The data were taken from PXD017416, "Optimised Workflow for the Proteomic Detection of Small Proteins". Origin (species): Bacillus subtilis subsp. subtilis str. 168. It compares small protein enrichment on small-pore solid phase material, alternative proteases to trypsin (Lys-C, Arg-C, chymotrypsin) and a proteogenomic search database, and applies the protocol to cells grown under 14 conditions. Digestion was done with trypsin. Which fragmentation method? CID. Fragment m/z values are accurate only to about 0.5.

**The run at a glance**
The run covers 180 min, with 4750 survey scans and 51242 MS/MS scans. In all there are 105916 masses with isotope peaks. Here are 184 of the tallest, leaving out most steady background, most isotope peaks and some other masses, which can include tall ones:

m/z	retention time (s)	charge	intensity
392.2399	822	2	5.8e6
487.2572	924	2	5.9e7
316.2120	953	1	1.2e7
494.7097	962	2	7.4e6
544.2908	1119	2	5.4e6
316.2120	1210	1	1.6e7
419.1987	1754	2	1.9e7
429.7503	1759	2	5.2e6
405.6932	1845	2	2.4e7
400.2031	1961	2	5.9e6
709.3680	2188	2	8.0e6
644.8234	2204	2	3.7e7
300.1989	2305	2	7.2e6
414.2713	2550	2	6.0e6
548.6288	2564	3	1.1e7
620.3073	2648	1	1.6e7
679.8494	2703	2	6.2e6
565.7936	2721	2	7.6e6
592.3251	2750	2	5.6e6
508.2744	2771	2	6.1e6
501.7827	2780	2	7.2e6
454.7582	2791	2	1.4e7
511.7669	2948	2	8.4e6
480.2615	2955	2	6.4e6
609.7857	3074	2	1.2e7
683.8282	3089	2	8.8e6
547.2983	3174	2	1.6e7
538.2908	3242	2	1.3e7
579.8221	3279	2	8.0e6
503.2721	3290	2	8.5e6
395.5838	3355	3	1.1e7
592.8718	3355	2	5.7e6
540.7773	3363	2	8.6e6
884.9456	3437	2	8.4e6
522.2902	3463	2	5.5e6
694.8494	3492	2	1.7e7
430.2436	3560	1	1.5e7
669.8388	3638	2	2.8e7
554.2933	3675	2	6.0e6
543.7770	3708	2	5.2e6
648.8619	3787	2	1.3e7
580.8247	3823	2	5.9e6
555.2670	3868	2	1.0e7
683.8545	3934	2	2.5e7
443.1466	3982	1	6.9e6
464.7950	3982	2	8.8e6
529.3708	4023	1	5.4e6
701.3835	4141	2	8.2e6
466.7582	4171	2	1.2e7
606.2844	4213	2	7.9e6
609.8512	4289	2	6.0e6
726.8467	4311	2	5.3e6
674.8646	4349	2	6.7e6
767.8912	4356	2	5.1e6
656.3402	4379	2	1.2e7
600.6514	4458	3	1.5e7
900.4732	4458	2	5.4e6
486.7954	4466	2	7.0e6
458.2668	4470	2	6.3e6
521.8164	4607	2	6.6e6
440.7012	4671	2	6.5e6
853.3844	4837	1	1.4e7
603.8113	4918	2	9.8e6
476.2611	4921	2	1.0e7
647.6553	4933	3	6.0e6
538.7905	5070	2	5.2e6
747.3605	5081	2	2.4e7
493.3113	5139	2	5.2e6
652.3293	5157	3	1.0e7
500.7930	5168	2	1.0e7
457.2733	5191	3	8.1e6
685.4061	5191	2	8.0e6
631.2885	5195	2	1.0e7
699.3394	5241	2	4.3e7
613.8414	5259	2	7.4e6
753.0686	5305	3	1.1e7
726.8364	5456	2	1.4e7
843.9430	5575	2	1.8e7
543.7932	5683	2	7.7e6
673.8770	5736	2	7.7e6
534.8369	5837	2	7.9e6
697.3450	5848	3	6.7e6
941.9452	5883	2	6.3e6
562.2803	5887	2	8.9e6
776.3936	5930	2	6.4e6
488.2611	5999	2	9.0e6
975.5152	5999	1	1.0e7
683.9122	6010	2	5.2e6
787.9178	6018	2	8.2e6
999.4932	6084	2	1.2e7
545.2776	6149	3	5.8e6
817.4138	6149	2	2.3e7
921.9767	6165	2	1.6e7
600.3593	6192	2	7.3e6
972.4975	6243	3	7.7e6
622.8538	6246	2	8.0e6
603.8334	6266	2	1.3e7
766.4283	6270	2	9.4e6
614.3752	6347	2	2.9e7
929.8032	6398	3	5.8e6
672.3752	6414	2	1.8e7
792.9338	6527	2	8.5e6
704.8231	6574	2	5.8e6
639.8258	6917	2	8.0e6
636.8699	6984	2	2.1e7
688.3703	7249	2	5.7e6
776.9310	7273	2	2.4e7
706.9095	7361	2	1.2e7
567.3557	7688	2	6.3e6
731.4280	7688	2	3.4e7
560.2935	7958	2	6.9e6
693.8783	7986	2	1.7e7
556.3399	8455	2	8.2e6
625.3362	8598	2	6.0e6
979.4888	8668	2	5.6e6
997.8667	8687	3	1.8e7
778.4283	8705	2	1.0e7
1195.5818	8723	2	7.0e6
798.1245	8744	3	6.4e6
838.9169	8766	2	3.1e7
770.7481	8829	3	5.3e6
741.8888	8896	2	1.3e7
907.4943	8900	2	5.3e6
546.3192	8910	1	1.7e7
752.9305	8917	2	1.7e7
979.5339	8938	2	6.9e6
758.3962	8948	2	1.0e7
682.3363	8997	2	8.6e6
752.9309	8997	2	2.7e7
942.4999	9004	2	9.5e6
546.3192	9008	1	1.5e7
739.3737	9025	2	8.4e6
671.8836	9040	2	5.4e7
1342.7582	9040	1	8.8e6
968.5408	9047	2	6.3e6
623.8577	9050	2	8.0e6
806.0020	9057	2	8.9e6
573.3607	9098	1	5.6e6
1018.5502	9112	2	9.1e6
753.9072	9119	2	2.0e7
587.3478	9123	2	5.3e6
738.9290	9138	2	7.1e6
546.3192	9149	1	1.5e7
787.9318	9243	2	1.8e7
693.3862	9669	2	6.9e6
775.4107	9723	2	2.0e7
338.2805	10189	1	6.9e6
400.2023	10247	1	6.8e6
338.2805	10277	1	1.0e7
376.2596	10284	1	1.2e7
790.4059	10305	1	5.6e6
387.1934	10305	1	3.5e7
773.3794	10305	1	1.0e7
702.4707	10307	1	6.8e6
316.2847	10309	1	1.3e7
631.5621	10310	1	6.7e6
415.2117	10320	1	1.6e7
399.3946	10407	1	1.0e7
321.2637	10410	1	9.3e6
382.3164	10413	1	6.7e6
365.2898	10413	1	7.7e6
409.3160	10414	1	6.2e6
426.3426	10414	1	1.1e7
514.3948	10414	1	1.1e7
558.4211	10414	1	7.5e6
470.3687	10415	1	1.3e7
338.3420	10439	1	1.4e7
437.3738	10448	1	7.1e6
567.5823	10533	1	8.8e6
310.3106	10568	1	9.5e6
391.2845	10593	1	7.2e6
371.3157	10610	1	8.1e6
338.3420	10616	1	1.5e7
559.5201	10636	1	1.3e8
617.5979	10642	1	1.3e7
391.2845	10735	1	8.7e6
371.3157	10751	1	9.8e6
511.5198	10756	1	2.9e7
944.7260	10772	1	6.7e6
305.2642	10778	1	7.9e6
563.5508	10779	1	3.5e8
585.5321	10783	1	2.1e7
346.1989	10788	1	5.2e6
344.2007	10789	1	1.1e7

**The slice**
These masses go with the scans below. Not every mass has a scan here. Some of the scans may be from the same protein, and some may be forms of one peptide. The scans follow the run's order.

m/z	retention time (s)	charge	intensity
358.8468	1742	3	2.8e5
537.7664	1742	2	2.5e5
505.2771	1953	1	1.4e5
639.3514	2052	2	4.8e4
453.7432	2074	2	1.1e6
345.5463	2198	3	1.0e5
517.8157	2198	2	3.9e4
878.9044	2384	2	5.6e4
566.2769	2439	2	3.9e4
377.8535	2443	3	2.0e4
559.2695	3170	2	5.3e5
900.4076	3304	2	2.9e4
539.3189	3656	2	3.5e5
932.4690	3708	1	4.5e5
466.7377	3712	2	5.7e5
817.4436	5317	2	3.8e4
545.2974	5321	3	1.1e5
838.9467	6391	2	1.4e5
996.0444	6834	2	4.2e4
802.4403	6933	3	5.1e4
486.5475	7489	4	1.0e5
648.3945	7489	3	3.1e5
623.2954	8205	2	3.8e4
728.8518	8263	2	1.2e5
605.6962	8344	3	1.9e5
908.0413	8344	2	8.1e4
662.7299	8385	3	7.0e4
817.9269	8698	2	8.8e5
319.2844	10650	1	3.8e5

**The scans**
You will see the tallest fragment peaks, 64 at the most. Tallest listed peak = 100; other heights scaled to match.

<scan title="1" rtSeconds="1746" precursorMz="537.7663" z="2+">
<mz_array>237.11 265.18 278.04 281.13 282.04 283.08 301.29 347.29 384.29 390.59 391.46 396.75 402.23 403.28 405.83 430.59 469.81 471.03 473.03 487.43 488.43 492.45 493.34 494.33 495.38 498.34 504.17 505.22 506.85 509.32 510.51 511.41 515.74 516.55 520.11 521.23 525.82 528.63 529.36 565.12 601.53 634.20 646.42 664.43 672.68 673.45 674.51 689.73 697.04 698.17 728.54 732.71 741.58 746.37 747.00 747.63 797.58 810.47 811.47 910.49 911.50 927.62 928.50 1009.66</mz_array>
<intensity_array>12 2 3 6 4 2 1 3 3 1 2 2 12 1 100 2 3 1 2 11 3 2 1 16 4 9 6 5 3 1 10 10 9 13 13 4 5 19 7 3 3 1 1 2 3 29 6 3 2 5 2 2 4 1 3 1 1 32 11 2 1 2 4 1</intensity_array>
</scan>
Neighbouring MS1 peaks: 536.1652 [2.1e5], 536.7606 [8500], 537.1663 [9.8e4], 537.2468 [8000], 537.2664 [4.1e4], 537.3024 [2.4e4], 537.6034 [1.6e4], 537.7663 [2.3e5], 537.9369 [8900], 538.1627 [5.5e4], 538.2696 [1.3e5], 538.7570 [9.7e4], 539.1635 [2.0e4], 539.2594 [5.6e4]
Peak identities:
| m/z | ion |
|---|---|
| 405.83 | y6²⁺ |
| 810.47 | y6 |
| 673.45 | y5 |
| 528.63 | p-H2O²⁺ |
| 237.11 | a2 |
| 402.23 | b3 |
| 487.43 | y7²⁺ |
| 811.47 | y6 isotope |
| 510.51 | y4 |
| 674.51 | y5 isotope |
| 928.50 | b7 |
| 347.29 | y3 |
| 565.12 | b4 |
| 384.29 | b3-H2O |
| 910.49 | b7-H2O |
| 265.18 | b2 |
| 492.45 | y4-H2O |
| 403.28 | b3 isotope |
| 911.50 | b7-H2O isotope |
Best hit: TYHYYSLK, probability 0.99
Protein: Aconitate hydratase A (citB, P09339)

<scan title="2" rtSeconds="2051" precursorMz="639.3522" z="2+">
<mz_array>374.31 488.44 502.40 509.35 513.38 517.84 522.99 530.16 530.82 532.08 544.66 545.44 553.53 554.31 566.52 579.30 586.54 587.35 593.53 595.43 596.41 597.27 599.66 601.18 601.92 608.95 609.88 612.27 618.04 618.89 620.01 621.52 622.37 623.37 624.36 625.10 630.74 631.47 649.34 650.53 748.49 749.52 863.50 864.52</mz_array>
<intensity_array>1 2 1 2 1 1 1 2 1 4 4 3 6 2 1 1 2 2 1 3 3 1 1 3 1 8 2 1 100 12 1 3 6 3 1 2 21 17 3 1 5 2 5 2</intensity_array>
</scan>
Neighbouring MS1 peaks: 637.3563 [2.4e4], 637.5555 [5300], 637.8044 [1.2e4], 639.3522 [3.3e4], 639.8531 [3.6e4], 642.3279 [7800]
Peak identities:
| m/z | ion |
|---|---|
| 863.50 | y7 |
| 649.34 | y5 |
| 864.52 | y7 isotope |
| 650.53 | y5 isotope |
Best hit: (+43.01)-TAAKDVFQARK, probability 0.50 or TAAK(+43.01)DVFQARK, probability 0.35
Protein: Aconitate hydratase A (citB, P09339)

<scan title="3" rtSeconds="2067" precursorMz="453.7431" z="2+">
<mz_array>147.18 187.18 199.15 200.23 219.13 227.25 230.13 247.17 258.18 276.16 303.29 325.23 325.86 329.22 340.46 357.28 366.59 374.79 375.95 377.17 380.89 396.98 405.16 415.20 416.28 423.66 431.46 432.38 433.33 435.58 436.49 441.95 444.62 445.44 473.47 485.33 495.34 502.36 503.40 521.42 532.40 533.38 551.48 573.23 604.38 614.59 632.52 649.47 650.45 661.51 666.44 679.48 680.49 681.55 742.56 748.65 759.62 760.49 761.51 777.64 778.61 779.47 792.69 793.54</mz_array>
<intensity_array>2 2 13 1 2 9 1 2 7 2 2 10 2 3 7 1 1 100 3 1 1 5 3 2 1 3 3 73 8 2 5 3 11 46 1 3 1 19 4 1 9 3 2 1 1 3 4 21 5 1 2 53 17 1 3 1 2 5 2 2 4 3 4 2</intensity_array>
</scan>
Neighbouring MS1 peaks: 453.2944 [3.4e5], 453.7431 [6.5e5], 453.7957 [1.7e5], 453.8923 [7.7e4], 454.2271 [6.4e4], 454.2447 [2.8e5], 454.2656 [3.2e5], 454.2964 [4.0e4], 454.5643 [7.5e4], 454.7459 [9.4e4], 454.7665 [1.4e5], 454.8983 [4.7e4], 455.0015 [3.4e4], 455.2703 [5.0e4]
Peak identities:
| m/z | ion |
|---|---|
| 374.79 | y6²⁺ |
| 649.47 | y5 |
| 502.36 | y4 |
| 444.62 | p-H2O²⁺ |
| 325.23 | y5²⁺ |
| 258.18 | b2 |
| 760.49 | b6 |
| 650.45 | y5 isotope |
| 503.40 | y4 isotope |
| 632.52 | y5-NH3 |
| 742.56 | b6-H2O |
| 405.16 | b3 |
| 485.33 | y4-NH3 |
| 147.18 | y1 |
| 761.51 | b6 isotope |
Best hit: (+43.01)-DVFQARK, probability 0.85
Protein: Aconitate hydratase A (citB, P09339)

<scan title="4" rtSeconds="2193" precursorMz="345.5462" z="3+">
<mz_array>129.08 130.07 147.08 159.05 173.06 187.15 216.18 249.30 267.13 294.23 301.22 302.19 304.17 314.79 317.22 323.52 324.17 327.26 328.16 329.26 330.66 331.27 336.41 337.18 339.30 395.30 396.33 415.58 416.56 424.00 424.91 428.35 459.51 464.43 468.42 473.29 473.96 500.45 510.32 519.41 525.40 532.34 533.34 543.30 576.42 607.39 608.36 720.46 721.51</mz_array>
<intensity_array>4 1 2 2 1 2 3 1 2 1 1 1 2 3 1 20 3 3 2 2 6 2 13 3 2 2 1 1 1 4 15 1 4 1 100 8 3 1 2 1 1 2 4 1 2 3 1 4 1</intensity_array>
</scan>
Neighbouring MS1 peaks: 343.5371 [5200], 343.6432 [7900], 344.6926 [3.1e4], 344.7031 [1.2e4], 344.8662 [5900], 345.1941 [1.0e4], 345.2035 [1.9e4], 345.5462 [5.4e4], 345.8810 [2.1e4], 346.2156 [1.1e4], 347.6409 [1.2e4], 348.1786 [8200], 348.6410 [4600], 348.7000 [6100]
Peak identities:
| m/z | ion |
|---|---|
| 468.42 | y8²⁺ |
| 424.91 | y7²⁺ |
| 129.08 | y1-H2O |
| 720.46 | y6 |
| 607.39 | y5 |
| 187.15 | b2 |
| 304.17 | y5²⁺ |
| 329.26 | y3-H2O |
| 159.05 | a2 |
| 147.08 | y1 |
| 608.36 | y5 isotope |
| 721.51 | y6 isotope |
Best hit: VSKLPYSIK, probability 0.99
Protein: Aconitate hydratase A (citB, P09339)

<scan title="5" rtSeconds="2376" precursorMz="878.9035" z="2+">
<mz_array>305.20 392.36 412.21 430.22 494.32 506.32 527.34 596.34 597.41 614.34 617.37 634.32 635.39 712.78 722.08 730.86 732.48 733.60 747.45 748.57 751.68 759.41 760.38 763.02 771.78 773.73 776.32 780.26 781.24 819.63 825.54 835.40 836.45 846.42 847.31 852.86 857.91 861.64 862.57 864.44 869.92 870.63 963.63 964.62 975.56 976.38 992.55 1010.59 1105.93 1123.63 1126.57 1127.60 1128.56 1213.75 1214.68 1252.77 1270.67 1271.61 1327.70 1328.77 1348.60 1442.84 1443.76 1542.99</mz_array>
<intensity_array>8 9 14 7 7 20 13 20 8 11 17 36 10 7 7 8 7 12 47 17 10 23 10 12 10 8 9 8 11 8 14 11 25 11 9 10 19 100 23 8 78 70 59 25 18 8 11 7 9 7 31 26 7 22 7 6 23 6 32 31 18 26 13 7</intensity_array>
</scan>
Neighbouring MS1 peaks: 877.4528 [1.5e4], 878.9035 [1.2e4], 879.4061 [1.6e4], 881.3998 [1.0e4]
Peak identities:
| m/z | ion |
|---|---|
| 869.92 | p-H2O²⁺ |
| 963.63 | y9 |
| 747.45 | y7 |
| 634.32 | y6 |
| 1327.70 | y13 |
| 1328.77 | y13 isotope |
| 1126.57 | y10 |
| 1127.60 | y10 isotope |
| 1442.84 | y14 |
| 964.62 | y9 isotope |
| 1270.67 | y12 |
| 1213.75 | y11 |
| 506.32 | y5 |
| 1348.60 | b13-NH3 |
| 748.57 | y7 isotope |
| 617.37 | y6-NH3 |
| 412.21 | b4-H2O |
| 527.34 | b6-NH3 |
| 1443.76 | y14 isotope |
| 614.34 | b7-NH3 |
| 992.55 | b10-H2O |
| 635.39 | y6 isotope |
| 392.36 | y4 |
| 776.32 | b8-H2O |
| 864.44 | b9-NH3 |
| 305.20 | y3 |
| 1123.63 | b11 |
| 1214.68 | y11 isotope |
| 722.08 | y14²⁺ |
| 430.22 | b4 |
| 1010.59 | b10 |
| 1252.77 | y12-H2O |
| 1271.61 | y12 isotope |
Best hit: QSVDGGSYSEIQNSSAK, probability 0.99
Protein: Penicillin-binding protein 1A/1B (ponA, P39793)

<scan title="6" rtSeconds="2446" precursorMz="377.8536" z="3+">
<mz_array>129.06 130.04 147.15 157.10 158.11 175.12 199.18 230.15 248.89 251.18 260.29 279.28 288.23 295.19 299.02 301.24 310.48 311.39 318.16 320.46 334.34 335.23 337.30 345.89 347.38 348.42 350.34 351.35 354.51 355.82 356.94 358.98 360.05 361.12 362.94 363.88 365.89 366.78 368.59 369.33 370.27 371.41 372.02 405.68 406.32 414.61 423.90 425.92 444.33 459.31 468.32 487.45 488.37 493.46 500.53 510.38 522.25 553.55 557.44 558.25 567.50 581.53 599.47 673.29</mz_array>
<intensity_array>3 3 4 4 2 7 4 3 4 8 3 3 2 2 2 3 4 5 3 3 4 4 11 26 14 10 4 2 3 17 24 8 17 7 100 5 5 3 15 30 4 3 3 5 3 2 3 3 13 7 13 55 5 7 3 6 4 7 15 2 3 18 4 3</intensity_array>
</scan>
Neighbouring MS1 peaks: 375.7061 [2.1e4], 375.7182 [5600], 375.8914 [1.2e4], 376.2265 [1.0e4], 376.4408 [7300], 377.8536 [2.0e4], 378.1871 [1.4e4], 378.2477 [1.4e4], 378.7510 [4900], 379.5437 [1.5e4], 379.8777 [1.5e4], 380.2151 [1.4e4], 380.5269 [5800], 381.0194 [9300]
Against scan 1, this peptide measures about 57.02 Da heavier. Recurring here: that scan's y3, y4 and y7²⁺. Shifted by that mass: that scan's b3 to 459.31.
Peak identities:
| m/z | ion |
|---|---|
| 487.45 | y7²⁺ |
| 347.38 | y3 |
| 337.30 | y5²⁺ |
| 459.31 | b3 |
| 510.38 | y4 |
| 147.15 | y1 |
| 260.29 | y2 |
Best hit: (+57.02)-TYHYYSLK, probability 0.85
Protein: Aconitate hydratase A (citB, P09339)

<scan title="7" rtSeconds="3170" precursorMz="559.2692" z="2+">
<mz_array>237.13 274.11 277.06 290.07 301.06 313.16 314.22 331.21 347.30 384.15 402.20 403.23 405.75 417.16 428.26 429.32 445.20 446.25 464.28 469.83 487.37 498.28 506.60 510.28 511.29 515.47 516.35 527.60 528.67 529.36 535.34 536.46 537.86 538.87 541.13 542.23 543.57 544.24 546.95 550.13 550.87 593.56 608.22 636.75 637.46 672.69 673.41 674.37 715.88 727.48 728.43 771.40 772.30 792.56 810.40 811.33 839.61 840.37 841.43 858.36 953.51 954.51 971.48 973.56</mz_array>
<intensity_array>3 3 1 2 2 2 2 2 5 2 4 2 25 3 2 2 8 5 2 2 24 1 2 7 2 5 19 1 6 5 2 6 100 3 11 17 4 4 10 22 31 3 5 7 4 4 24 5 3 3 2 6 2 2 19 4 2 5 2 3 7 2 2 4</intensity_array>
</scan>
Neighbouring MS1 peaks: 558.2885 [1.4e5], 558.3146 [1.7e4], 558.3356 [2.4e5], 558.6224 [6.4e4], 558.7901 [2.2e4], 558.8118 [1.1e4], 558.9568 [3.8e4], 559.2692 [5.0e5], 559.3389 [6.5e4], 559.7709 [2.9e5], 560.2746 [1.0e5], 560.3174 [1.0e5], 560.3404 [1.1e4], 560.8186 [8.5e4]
Compared with scan 6, this peptide measures about 14.02 Da lighter. The peaks in common include scan 6's y3, y4 and y7²⁺. Moved by the same mass: scan 6's b3 to 445.20.
Peak identities:
| m/z | ion |
|---|---|
| 405.75 | y6²⁺ |
| 487.37 | y7²⁺ |
| 673.41 | y5 |
| 550.13 | p-H2O²⁺ |
| 810.40 | y6 |
| 445.20 | b3 |
| 510.28 | y4 |
| 953.51 | b7-H2O |
| 771.40 | b5 |
| 674.37 | y5 isotope |
| 608.22 | b4 |
| 840.37 | b6-H2O |
| 347.30 | y3 |
| 973.56 | y7 |
| 811.33 | y6 isotope |
| 417.16 | a3 |
| 858.36 | b6 |
| 511.29 | y4 isotope |
| 841.43 | b6-H2O isotope |
| 954.51 | b7-H2O isotope |
| 290.07 | b2-H2O |
| 971.48 | b7 |
| 772.30 | b5 isotope |
Best hit: (+43.01)-TYHYYSLK, probability 0.85
Protein: Aconitate hydratase A (citB, P09339)

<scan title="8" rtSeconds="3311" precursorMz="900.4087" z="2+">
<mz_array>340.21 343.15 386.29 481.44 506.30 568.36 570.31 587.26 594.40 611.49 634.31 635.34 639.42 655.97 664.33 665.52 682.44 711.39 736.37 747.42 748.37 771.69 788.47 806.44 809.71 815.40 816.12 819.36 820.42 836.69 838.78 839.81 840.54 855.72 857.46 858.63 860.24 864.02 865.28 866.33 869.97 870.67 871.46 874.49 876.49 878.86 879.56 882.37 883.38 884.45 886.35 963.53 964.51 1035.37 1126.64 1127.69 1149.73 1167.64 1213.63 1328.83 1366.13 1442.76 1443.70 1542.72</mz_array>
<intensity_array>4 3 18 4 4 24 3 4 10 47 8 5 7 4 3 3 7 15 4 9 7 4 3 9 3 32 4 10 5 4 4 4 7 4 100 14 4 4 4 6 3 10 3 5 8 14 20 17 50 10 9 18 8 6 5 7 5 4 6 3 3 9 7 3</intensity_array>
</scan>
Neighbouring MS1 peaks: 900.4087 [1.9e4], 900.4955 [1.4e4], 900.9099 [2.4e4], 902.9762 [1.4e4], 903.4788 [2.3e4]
Compared with scan 5, this peptide measures about 43.01 Da heavier. Shared peaks include that scan's y5, y6, y7, y9, y10, y11 and y14.
Peak identities:
| m/z | ion |
|---|---|
| 963.53 | y9 |
| 819.36 | b8-H2O |
| 1442.76 | y14 |
| 747.42 | y7 |
| 964.51 | y9 isotope |
| 876.49 | y8 |
| 634.31 | y6 |
| 1443.70 | y14 isotope |
| 1035.37 | b10-H2O |
| 1213.63 | y11 |
| 1126.64 | y10 |
| 340.21 | b3-H2O |
| 506.30 | y5 |
| 587.26 | b6 |
| 664.33 | y13²⁺ |
| 570.31 | b6-NH3 |
Best hit: (+43.01)-QSVDGGSYSEIQNSSAK, probability 0.85
Protein: Penicillin-binding protein 1A/1B (ponA, P39793)

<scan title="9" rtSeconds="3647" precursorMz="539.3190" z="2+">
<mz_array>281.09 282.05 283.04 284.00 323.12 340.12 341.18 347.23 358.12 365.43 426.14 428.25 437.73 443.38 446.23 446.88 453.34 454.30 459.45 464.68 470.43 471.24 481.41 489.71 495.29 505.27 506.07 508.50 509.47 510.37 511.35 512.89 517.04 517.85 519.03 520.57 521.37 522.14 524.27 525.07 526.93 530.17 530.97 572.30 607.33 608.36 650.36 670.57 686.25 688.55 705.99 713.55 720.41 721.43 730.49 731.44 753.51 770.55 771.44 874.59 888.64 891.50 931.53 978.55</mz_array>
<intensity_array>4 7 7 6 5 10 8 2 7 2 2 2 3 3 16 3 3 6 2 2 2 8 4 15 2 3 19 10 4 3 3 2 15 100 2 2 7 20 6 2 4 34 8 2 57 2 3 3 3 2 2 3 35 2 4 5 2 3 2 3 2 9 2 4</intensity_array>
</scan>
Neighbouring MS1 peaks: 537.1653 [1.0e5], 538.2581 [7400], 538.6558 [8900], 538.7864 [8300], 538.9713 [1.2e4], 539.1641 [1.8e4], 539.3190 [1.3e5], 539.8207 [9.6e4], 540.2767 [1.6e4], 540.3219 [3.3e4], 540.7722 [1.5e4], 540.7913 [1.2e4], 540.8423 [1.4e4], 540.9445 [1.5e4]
Against scan 4, this peptide measures about 43.01 Da heavier. The peaks in common include that scan's y5 and y6. Moved by the same mass, divided by the ion's charge: that scan's y7²⁺ to 446.23, y8²⁺ to 489.71.
Peak identities:
| m/z | ion |
|---|---|
| 607.33 | y5 |
| 720.41 | y6 |
| 530.17 | p-H2O²⁺ |
| 446.23 | y7²⁺ |
| 489.71 | y8²⁺ |
| 340.12 | b3-H2O |
| 891.50 | y7 |
| 471.24 | b4 |
| 358.12 | b3 |
| 454.30 | b4-NH3 |
| 731.44 | b6 |
| 978.55 | y8 |
| 453.34 | b4-H2O |
| 721.43 | y6 isotope |
| 347.23 | y3 |
| 608.36 | y5 isotope |
| 931.53 | b8 |
Best hit: VSK(+43.01)LPYSIK, probability 0.90
Protein: Aconitate hydratase A (citB, P09339)

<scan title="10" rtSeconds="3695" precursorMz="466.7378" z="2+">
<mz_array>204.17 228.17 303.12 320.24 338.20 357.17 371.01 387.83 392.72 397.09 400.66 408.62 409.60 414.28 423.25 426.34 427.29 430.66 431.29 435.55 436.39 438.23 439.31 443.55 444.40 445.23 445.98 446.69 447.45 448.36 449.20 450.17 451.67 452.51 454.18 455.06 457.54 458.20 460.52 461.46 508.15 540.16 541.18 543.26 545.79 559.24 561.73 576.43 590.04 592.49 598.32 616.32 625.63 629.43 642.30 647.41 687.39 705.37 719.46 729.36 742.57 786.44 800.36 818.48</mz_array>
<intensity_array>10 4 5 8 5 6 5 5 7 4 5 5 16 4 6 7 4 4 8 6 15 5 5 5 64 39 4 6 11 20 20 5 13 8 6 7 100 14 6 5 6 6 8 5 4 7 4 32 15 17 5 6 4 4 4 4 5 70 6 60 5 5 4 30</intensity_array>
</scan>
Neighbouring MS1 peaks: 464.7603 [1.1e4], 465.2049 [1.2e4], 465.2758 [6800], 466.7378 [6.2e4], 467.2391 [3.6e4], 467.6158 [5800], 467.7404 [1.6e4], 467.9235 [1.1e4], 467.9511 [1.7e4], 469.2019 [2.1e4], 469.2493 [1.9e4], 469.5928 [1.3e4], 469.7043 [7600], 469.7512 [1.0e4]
Peak identities:
| m/z | ion |
|---|---|
| 457.54 | p-H2O²⁺ |
| 705.37 | y7 |
| 729.36 | b7 |
| 576.43 | y6 |
| 818.48 | y8 |
| 409.60 | y8²⁺ |
| 204.17 | y2 |
| 541.18 | b5-H2O |
| 559.24 | b5 |
| 357.17 | b3 |
| 616.32 | b6 |
| 454.18 | b4-H2O |
| 786.44 | b8 |
| 687.39 | y7-H2O |
| 598.32 | b6-H2O |
| 228.17 | b2 |
Best hit: (+43.01)-ALEDSGIGK, probability 0.85
Protein: Aconitate hydratase A (citB, P09339)

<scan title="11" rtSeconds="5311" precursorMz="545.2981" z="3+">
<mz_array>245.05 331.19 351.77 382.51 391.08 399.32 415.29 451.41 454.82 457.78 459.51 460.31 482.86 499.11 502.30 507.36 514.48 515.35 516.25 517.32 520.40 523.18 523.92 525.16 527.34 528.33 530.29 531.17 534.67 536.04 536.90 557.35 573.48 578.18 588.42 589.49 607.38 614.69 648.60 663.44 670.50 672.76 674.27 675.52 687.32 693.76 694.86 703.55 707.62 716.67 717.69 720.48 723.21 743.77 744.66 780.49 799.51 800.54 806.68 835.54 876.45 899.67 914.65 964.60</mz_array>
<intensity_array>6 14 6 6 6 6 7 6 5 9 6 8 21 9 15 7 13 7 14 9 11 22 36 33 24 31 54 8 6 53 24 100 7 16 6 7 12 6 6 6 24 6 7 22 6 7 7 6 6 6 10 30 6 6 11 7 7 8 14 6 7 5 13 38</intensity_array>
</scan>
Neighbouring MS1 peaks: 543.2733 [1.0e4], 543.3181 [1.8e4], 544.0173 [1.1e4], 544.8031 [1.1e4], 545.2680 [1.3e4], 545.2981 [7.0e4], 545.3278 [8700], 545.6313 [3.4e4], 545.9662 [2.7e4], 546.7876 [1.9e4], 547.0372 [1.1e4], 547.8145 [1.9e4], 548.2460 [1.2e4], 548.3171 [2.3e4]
Peak identities:
| m/z | ion |
|---|---|
| 557.35 | y5 |
| 530.29 | b9-H2O²⁺ |
| 964.60 | b8 |
| 720.48 | b6 |
| 670.50 | y6 |
| 482.86 | b8²⁺ |
| 502.30 | b4-H2O |
| 514.48 | y9²⁺ |
| 914.65 | y8 |
| 607.38 | b5 or y11²⁺ |
| 520.40 | b4 |
| 744.66 | b13²⁺ |
| 457.78 | y8²⁺ |
| 460.31 | y4 |
| 799.51 | y7 |
| 835.54 | b7 |
Best hit: RTYVSIDEIPDVVK, probability 0.99
Protein: Penicillin-binding protein 1A/1B (ponA, P39793)

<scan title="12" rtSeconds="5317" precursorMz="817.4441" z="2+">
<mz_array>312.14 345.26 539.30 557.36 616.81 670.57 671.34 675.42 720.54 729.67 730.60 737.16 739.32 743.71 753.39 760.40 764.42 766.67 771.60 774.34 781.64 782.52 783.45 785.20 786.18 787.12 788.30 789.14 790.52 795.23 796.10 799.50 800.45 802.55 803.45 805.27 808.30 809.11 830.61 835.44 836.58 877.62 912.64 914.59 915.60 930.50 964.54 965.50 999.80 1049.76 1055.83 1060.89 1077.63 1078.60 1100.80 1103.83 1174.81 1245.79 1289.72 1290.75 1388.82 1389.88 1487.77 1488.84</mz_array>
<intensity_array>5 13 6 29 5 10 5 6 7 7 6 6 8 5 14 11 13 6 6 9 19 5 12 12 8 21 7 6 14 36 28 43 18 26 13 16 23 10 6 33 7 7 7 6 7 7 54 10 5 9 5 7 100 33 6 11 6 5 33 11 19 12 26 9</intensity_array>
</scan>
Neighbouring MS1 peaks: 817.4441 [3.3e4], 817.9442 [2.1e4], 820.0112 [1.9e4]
Same neutral mass as scan 11, at another charge and at about the same time. Recurring here: that scan's b6, b7, b8, y5, y6, y7 and y8.
Peak identities:
| m/z | ion |
|---|---|
| 1077.63 | b9 |
| 964.54 | b8 |
| 799.50 | y7 |
| 1289.72 | b11 |
| 1078.60 | b9 isotope |
| 835.44 | b7 |
| 557.36 | y5 |
| 1487.77 | b13 |
| 808.30 | p-H2O²⁺ |
| 1388.82 | b12 |
| 800.45 | y7 isotope |
| 345.26 | y3 |
| 1389.88 | b12 isotope |
| 1290.75 | b11 isotope |
| 670.57 | y6 |
| 965.50 | b8 isotope |
| 1488.84 | b13 isotope |
| 739.32 | y13²⁺ |
| 720.54 | b6 |
| 836.58 | b7 isotope |
| 914.59 | y8 |
| 1174.81 | b10 |
Best hit: RTYVSIDEIPDVVK, probability 0.99
Protein: Penicillin-binding protein 1A/1B (ponA, P39793)

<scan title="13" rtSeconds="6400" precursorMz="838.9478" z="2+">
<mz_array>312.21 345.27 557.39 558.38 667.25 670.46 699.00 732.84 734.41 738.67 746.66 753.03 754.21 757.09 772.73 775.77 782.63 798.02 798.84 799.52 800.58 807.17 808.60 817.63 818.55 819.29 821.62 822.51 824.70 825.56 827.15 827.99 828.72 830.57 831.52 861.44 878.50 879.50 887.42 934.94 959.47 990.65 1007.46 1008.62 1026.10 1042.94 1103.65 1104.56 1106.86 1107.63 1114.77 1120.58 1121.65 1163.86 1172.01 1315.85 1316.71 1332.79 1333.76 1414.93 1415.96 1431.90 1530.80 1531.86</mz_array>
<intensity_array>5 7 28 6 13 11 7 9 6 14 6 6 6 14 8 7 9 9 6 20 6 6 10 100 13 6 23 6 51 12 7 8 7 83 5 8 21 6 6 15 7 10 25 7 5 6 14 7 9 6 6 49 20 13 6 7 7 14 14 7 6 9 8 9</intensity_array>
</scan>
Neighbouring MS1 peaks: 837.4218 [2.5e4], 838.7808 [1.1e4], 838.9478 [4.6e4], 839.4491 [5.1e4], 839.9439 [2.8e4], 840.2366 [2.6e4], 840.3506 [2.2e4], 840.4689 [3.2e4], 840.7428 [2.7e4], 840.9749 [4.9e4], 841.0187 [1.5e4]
Peak identities:
| m/z | ion |
|---|---|
| 1120.58 | b9 |
| 557.39 | y5 |
| 1007.46 | b8 |
| 878.50 | b7 |
| 1121.65 | b9 isotope |
| 799.52 | y7 |
| 1332.79 | b11 |
| 1333.76 | b11 isotope |
| 1103.65 | b9-NH3 |
| 670.46 | y6 |
| 1431.90 | b12 |
| 1531.86 | b13 isotope |
| 1530.80 | b13 |
| 861.44 | b7-NH3 |
| 1104.56 | b9-NH3 isotope |
| 345.27 | y3 |
| 1008.62 | b8 isotope |
| 800.58 | y7 isotope |
| 1114.77 | y10 |
| 879.50 | b7 isotope |
| 558.38 | y5 isotope |
Best hit: (+43.01)-RTYVSIDEIPDVVK, probability 0.45
Protein: Penicillin-binding protein 1A/1B (ponA, P39793), if the peptide is right

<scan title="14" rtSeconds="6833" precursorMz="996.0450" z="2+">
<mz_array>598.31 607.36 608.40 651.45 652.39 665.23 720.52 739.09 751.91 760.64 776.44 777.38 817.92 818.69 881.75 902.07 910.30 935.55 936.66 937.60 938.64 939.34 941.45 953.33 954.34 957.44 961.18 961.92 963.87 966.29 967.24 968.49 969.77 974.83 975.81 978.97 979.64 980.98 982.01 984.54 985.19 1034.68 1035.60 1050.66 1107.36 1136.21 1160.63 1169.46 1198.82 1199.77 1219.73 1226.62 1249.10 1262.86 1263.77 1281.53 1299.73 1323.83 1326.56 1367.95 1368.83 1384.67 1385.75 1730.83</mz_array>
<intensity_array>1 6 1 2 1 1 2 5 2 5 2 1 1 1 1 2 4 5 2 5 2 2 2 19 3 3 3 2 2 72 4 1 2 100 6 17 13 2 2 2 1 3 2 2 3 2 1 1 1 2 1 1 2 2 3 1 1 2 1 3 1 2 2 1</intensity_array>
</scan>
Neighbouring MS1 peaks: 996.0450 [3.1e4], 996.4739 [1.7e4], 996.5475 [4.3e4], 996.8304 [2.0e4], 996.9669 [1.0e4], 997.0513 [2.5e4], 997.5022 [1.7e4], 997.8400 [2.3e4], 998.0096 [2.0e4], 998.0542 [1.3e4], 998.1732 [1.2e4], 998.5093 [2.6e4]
Peak identities: no ion series assigned
Best hit: none found

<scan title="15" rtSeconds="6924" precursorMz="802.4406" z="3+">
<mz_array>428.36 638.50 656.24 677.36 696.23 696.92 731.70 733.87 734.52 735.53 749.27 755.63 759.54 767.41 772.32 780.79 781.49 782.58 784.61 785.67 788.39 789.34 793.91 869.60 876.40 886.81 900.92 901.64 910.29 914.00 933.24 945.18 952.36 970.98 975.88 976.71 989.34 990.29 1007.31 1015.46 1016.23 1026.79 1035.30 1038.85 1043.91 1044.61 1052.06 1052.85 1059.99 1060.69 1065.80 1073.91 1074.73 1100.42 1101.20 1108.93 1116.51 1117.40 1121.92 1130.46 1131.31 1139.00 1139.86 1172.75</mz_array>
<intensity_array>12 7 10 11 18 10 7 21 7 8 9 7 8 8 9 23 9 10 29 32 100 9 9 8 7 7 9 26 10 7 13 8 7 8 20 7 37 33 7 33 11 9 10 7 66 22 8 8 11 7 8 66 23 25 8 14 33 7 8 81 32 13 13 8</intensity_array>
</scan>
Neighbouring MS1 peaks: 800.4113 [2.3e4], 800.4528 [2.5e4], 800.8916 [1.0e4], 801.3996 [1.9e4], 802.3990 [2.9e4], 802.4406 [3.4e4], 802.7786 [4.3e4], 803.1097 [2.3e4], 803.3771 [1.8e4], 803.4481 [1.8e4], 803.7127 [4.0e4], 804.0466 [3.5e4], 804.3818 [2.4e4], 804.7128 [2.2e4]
Peak identities:
| m/z | ion |
|---|---|
| 1130.46 | b20²⁺ |
| 1043.91 | y19²⁺ |
| 1073.91 | b19²⁺ |
| 989.34 | b17²⁺ |
| 1015.46 | y18²⁺ |
| 1100.42 | y20²⁺ |
| 733.87 | y20³⁺ |
| 696.23 | y19³⁺ |
| 933.24 | b16²⁺ |
| 428.36 | y4 |
| 677.36 | y18³⁺ |
| 910.29 | y16²⁺ |
| 1026.79 | y9 |
Best hit: (+43.01)-YLGPISMRYALAQSRNIPALK, probability 0.80
Protein: Penicillin-binding protein 1A/1B (ponA, P39793), if the peptide is right

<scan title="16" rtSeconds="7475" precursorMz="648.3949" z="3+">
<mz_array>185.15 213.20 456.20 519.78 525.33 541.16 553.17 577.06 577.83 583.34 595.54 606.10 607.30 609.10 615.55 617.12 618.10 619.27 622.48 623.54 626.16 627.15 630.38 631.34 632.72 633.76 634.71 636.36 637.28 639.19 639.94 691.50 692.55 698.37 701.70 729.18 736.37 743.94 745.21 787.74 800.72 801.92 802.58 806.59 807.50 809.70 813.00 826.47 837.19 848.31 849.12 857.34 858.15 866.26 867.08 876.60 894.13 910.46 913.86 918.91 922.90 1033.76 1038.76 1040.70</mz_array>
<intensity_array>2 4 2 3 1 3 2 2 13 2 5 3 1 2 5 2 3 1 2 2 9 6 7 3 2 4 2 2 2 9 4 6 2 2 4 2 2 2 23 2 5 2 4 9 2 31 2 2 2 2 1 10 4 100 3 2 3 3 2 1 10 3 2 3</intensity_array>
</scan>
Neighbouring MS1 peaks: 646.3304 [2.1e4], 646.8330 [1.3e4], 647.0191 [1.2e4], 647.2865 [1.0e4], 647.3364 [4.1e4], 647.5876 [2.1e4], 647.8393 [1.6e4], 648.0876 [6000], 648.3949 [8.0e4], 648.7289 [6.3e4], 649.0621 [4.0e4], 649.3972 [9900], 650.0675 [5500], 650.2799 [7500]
Peak identities:
| m/z | ion |
|---|---|
| 866.26 | y15²⁺ |
| 809.70 | y14²⁺ |
| 745.21 | y13²⁺ |
| 577.83 | y15³⁺ |
| 857.34 | y15-H2O²⁺ |
| 922.90 | y16²⁺ |
| 806.59 | y7 |
| 691.50 | y6 |
| 595.54 | y10²⁺ |
| 701.70 | y12²⁺ |
| 213.20 | b2 |
| 910.46 | b8 |
| 519.78 | b9²⁺ |
| 1033.76 | y9 |
| 692.55 | y6 isotope |
| 1038.76 | b9 |
| 807.50 | y7 isotope |
| 729.18 | b13²⁺ |
Best hit: VLLESVLRQVDGFVIKK, probability 0.99
Protein: Aconitate hydratase A (citB, P09339)

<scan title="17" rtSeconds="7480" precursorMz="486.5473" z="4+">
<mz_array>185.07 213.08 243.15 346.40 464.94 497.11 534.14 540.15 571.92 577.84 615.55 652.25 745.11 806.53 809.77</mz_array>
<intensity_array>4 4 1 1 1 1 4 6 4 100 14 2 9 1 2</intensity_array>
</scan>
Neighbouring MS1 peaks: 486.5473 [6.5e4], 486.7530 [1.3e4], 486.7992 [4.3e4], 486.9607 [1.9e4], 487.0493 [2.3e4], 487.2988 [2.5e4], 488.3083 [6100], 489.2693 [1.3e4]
The same neutral mass as scan 16, in a different charge state and at about the same time. Shared peaks include scan 16's b2, y13²⁺ and y15³⁺.
Peak identities:
| m/z | ion |
|---|---|
| 577.84 | y15³⁺ |
| 615.55 | y16³⁺ |
| 745.11 | y13²⁺ |
| 540.15 | y14³⁺ |
| 213.08 | b2 |
| 534.14 | y14-H2O³⁺ |
| 185.07 | a2 |
Best hit: VLLESVLRQVDGFVIKK, probability 0.90
Protein: Aconitate hydratase A (citB, P09339)

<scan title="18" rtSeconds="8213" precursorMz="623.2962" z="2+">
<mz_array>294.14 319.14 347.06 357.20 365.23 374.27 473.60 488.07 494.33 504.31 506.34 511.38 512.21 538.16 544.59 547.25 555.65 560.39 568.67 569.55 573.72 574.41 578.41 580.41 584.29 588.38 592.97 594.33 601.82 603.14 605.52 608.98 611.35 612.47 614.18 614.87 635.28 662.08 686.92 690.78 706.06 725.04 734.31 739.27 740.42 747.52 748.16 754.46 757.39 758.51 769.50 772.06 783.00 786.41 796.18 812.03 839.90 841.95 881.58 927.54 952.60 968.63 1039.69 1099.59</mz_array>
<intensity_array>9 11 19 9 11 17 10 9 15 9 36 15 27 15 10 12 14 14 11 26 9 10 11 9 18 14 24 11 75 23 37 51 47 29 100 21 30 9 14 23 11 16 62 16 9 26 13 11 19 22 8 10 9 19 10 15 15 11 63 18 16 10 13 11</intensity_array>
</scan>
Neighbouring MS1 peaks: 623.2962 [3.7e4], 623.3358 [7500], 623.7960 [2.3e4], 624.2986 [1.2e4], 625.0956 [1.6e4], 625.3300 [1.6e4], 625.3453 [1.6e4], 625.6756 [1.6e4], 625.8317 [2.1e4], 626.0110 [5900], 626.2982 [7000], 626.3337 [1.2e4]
Peak identities:
| m/z | ion |
|---|---|
| 614.18 | p-H2O²⁺ |
| 881.58 | y7 |
| 734.31 | y6 |
| 611.35 | b5 |
| 506.34 | y4 |
| 635.28 | y5 |
| 512.21 | b4 |
| 347.06 | b3-H2O |
| 952.60 | y8 |
| 494.33 | b4-H2O |
| 1039.69 | y9 |
| 1099.59 | b9 |
| 365.23 | b3 |
| 968.63 | b8 |
| 294.14 | b2 |
Best hit: (+43.01)-YSAFVEEVMK, probability 0.80
Protein: Penicillin-binding protein 1A/1B (ponA, P39793), if the peptide is right

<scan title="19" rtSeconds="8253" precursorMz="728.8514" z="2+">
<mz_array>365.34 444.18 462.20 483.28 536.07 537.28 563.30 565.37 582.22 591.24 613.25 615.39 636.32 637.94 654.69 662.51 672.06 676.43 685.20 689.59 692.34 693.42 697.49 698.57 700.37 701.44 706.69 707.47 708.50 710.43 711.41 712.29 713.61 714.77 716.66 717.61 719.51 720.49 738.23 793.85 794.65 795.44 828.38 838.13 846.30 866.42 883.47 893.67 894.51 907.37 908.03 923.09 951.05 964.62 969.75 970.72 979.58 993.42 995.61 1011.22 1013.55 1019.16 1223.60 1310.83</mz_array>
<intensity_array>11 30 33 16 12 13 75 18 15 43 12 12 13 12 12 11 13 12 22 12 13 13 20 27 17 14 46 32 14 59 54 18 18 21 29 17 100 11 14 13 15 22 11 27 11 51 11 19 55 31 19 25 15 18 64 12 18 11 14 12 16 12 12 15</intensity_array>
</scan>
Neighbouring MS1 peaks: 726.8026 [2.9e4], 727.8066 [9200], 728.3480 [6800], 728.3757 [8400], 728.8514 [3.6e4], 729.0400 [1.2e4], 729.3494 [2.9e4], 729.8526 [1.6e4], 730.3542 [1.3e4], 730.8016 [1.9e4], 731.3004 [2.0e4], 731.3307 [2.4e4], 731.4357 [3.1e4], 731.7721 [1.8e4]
Peak identities:
| m/z | ion |
|---|---|
| 719.51 | y7 |
| 563.30 | y5 |
| 894.51 | b8 |
| 866.42 | y8 |
| 591.24 | b5 |
| 462.20 | y4 |
| 444.18 | b4 |
| 795.44 | b7 |
| 1013.55 | y9 |
| 738.23 | b6 |
| 995.61 | b9 or y9-H2O |
| 672.06 | y12²⁺ |
| 636.32 | y11²⁺ |
| 1223.60 | b11 |
| 662.51 | y6 |
| 720.49 | y7 isotope |
Best hit: (+43.01)-AAEEFFGVTDLSK, probability 0.90
Protein: Penicillin-binding protein 1A/1B (ponA, P39793)

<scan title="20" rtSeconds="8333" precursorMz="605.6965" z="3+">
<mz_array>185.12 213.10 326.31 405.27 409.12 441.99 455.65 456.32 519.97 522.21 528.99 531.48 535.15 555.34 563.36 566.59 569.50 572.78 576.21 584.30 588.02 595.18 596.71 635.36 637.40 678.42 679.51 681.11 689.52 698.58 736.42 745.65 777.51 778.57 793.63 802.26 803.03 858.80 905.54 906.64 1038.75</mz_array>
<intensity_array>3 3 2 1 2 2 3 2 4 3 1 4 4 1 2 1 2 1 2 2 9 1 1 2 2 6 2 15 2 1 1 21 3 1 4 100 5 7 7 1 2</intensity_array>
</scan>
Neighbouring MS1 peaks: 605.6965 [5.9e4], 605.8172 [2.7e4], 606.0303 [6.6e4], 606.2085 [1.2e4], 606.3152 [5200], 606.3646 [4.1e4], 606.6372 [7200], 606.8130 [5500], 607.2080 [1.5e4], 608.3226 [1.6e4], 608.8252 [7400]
Compared with scan 17, the neutral mass is about 128.09 Da lighter. The peaks in common include scan 17's b2. Moved by the same mass, divided by the ion's charge: that scan's y13²⁺ to 681.11 (y12²⁺ here), y15³⁺ to 535.15 (y14³⁺ here).
Peak identities:
| m/z | ion |
|---|---|
| 802.26 | y14²⁺ |
| 745.65 | y13²⁺ |
| 681.11 | y12²⁺ |
| 588.02 | y10²⁺ |
| 905.54 | y8 |
| 858.80 | y15²⁺ |
| 678.42 | y6 |
| 519.97 | b9²⁺ |
| 535.15 | y14³⁺ |
| 531.48 | y9²⁺ |
| 185.12 | a2 |
| 213.10 | b2 |
| 777.51 | y7 |
| 563.36 | y5 |
| 637.40 | y11²⁺ |
| 1038.75 | b9 |
| 679.51 | y6 isotope |
| 326.31 | b3 |
| 906.64 | y8 isotope |
| 778.57 | y7 isotope |
Best hit: VLLESVLRQVDGFVIK, probability 0.99
Protein: Aconitate hydratase A (citB, P09339)

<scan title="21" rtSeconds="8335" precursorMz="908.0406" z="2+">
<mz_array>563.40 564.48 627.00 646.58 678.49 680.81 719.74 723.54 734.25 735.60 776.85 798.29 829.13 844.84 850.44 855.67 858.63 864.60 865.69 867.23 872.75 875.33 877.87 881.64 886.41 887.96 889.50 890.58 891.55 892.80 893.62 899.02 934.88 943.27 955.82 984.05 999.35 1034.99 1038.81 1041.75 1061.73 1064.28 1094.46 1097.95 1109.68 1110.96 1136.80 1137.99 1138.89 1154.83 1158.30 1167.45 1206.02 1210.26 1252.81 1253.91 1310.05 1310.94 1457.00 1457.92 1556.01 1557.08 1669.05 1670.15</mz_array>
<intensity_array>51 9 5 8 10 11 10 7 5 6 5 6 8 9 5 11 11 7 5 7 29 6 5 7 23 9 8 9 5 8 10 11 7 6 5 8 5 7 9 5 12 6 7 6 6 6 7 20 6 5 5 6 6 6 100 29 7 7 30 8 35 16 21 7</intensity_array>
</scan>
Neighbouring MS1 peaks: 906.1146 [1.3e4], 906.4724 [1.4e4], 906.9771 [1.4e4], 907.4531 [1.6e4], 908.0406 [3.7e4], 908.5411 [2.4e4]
The same neutral mass as scan 20, in a different charge state and at about the same time. Recurring here: that scan's b9, y5, y6 and y15²⁺.
Peak identities:
| m/z | ion |
|---|---|
| 1252.81 | b11 |
| 563.40 | y5 |
| 1556.01 | b14 |
| 1457.00 | b13 |
| 1253.91 | b11 isotope |
| 1669.05 | b15 |
| 1557.08 | b14 isotope |
| 1061.73 | y9 |
| 899.02 | p-H2O²⁺ |
| 858.63 | y15²⁺ |
| 893.62 | b8-NH3 |
| 678.49 | y6 |
| 564.48 | y5 isotope |
| 1038.81 | b9 |
| 892.80 | b8-H2O |
| 1457.92 | b13 isotope |
| 1670.15 | b15 isotope |
Best hit: VLLESVLRQVDGFVIK, probability 0.99
Protein: Aconitate hydratase A (citB, P09339)

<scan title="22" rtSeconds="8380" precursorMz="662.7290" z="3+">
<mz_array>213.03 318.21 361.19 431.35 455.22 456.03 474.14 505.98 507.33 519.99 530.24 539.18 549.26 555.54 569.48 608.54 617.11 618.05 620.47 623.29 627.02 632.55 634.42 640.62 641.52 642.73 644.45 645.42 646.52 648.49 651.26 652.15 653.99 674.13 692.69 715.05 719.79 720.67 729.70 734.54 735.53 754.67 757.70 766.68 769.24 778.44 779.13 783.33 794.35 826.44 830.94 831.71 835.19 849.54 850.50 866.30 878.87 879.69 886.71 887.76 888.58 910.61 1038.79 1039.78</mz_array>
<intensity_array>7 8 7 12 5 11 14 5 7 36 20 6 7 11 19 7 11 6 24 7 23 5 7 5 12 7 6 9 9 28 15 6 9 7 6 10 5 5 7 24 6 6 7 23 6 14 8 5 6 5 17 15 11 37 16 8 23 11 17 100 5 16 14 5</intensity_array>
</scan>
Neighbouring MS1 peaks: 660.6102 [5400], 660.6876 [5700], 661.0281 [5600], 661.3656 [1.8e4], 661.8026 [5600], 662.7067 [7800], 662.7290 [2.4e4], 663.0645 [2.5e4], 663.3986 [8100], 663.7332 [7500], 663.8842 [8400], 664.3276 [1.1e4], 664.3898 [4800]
Relative to scan 16, the neutral mass is about 43.00 Da heavier. Shared peaks include that scan's b8, b9 and b9²⁺. Shifted by that mass, divided by the ion's charge: that scan's y6 to 734.54, y7 to 849.54, y10²⁺ to 617.11, y13²⁺ to 766.68, y14²⁺ to 830.94.
Peak identities:
| m/z | ion |
|---|---|
| 887.76 | y15²⁺ |
| 849.54 | y7 |
| 519.99 | b9²⁺ |
| 734.54 | y6 |
| 627.02 | b11²⁺ |
| 766.68 | y13²⁺ |
| 569.48 | b10²⁺ |
| 830.94 | y14²⁺ |
| 850.50 | y7 isotope |
| 910.61 | b8 |
| 1038.79 | b9 |
| 778.44 | b14²⁺ |
| 431.35 | y3 |
| 641.52 | b6 |
| 835.19 | b15²⁺ |
| 617.11 | y10²⁺ |
| 456.03 | b8²⁺ |
| 318.21 | y2 |
| 735.53 | y6 isotope |
| 455.22 | b4 |
| 1039.78 | b9 isotope |
Best hit: VLLESVLRQVDGFVIK(+43.01)K, probability 0.90
Protein: Aconitate hydratase A (citB, P09339)

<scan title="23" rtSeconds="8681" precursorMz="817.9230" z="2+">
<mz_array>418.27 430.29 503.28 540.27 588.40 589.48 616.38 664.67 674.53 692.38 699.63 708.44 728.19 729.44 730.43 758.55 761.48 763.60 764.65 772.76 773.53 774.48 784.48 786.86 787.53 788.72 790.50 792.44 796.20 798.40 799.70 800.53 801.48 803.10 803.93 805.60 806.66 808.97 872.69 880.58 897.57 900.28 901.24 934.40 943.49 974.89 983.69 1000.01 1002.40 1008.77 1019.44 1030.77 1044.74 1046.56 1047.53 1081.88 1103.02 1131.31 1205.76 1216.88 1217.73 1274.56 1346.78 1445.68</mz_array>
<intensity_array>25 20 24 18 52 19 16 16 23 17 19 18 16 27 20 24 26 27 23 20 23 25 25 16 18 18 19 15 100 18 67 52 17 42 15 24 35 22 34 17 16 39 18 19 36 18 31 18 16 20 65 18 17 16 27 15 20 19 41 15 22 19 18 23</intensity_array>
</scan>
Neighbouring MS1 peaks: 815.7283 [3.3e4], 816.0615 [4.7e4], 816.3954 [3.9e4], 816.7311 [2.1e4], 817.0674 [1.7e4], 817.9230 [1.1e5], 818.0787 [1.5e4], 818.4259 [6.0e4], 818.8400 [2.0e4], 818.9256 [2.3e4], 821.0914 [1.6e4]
Peak identities:
| m/z | ion |
|---|---|
| 588.40 | y6 |
| 1205.76 | y12 |
| 943.49 | y10 |
| 872.69 | y9 |
| 1047.53 | b10 |
| 763.60 | b7 |
| 418.27 | y4 |
| 758.55 | y8 |
| 1217.73 | b12 |
| 808.97 | p-H2O²⁺ |
| 430.29 | b4 |
| 1274.56 | b13 |
| 589.48 | y6 isotope |
| 934.40 | b9 |
| 692.38 | b6 |
Best hit: (+43.01)-DTAVDFANGLGLGLTK, probability 0.75
Protein: Penicillin-binding protein 1A/1B (ponA, P39793), if the peptide is right

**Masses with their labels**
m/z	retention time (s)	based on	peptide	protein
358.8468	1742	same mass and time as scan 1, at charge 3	TYHYYSLK	citB
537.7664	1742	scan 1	TYHYYSLK	citB
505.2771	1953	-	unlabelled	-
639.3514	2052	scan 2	(+43.01)-TAAKDVFQARK (site uncertain)	citB
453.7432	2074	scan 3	(+43.01)-DVFQARK	citB
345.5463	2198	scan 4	VSKLPYSIK	citB
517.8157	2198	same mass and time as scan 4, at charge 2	VSKLPYSIK	citB
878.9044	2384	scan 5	QSVDGGSYSEIQNSSAK	ponA
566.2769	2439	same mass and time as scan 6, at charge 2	(+57.02)-TYHYYSLK	citB
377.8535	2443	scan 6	(+57.02)-TYHYYSLK	citB
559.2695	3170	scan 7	(+43.01)-TYHYYSLK	citB
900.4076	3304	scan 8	(+43.01)-QSVDGGSYSEIQNSSAK	ponA
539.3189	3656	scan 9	VSK(+43.01)LPYSIK	citB
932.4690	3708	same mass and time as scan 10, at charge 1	(+43.01)-ALEDSGIGK	citB
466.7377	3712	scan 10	(+43.01)-ALEDSGIGK	citB
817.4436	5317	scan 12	RTYVSIDEIPDVVK	ponA
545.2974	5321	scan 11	RTYVSIDEIPDVVK	ponA
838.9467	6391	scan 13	(+43.01)-RTYVSIDEIPDVVK (only a guess)	ponA, if the peptide is right
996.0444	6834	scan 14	unlabelled	-
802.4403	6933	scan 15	(+43.01)-YLGPISMRYALAQSRNIPALK (uncertain)	ponA, if the peptide is right
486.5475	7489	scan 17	VLLESVLRQVDGFVIKK	citB
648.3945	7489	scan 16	VLLESVLRQVDGFVIKK	citB
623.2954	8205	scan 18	(+43.01)-YSAFVEEVMK (uncertain)	ponA, if the peptide is right
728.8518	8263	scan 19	(+43.01)-AAEEFFGVTDLSK	ponA
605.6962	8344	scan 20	VLLESVLRQVDGFVIK	citB
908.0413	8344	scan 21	VLLESVLRQVDGFVIK	citB
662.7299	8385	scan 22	VLLESVLRQVDGFVIK(+43.01)K	citB
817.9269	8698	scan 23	(+43.01)-DTAVDFANGLGLGLTK (uncertain)	ponA, if the peptide is right
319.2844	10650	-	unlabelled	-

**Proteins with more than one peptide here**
- Scans 1, 2, 3, 4, 6, 7, 9, 10, 16, 17, 20, 21 and 22: 7 peptides of Aconitate hydratase A (citB, P09339). These scans cover residues 7-17 and 25-67 of its 909 residues.
- Scans 5, 8, 11, 12 and 19: 3 peptides of Penicillin-binding protein 1A/1B (ponA, P39793). These scans cover residues 95-108, 208-220 and 739-755 of its 914 residues. Scans 13, 15, 18 and 23 may belong here too.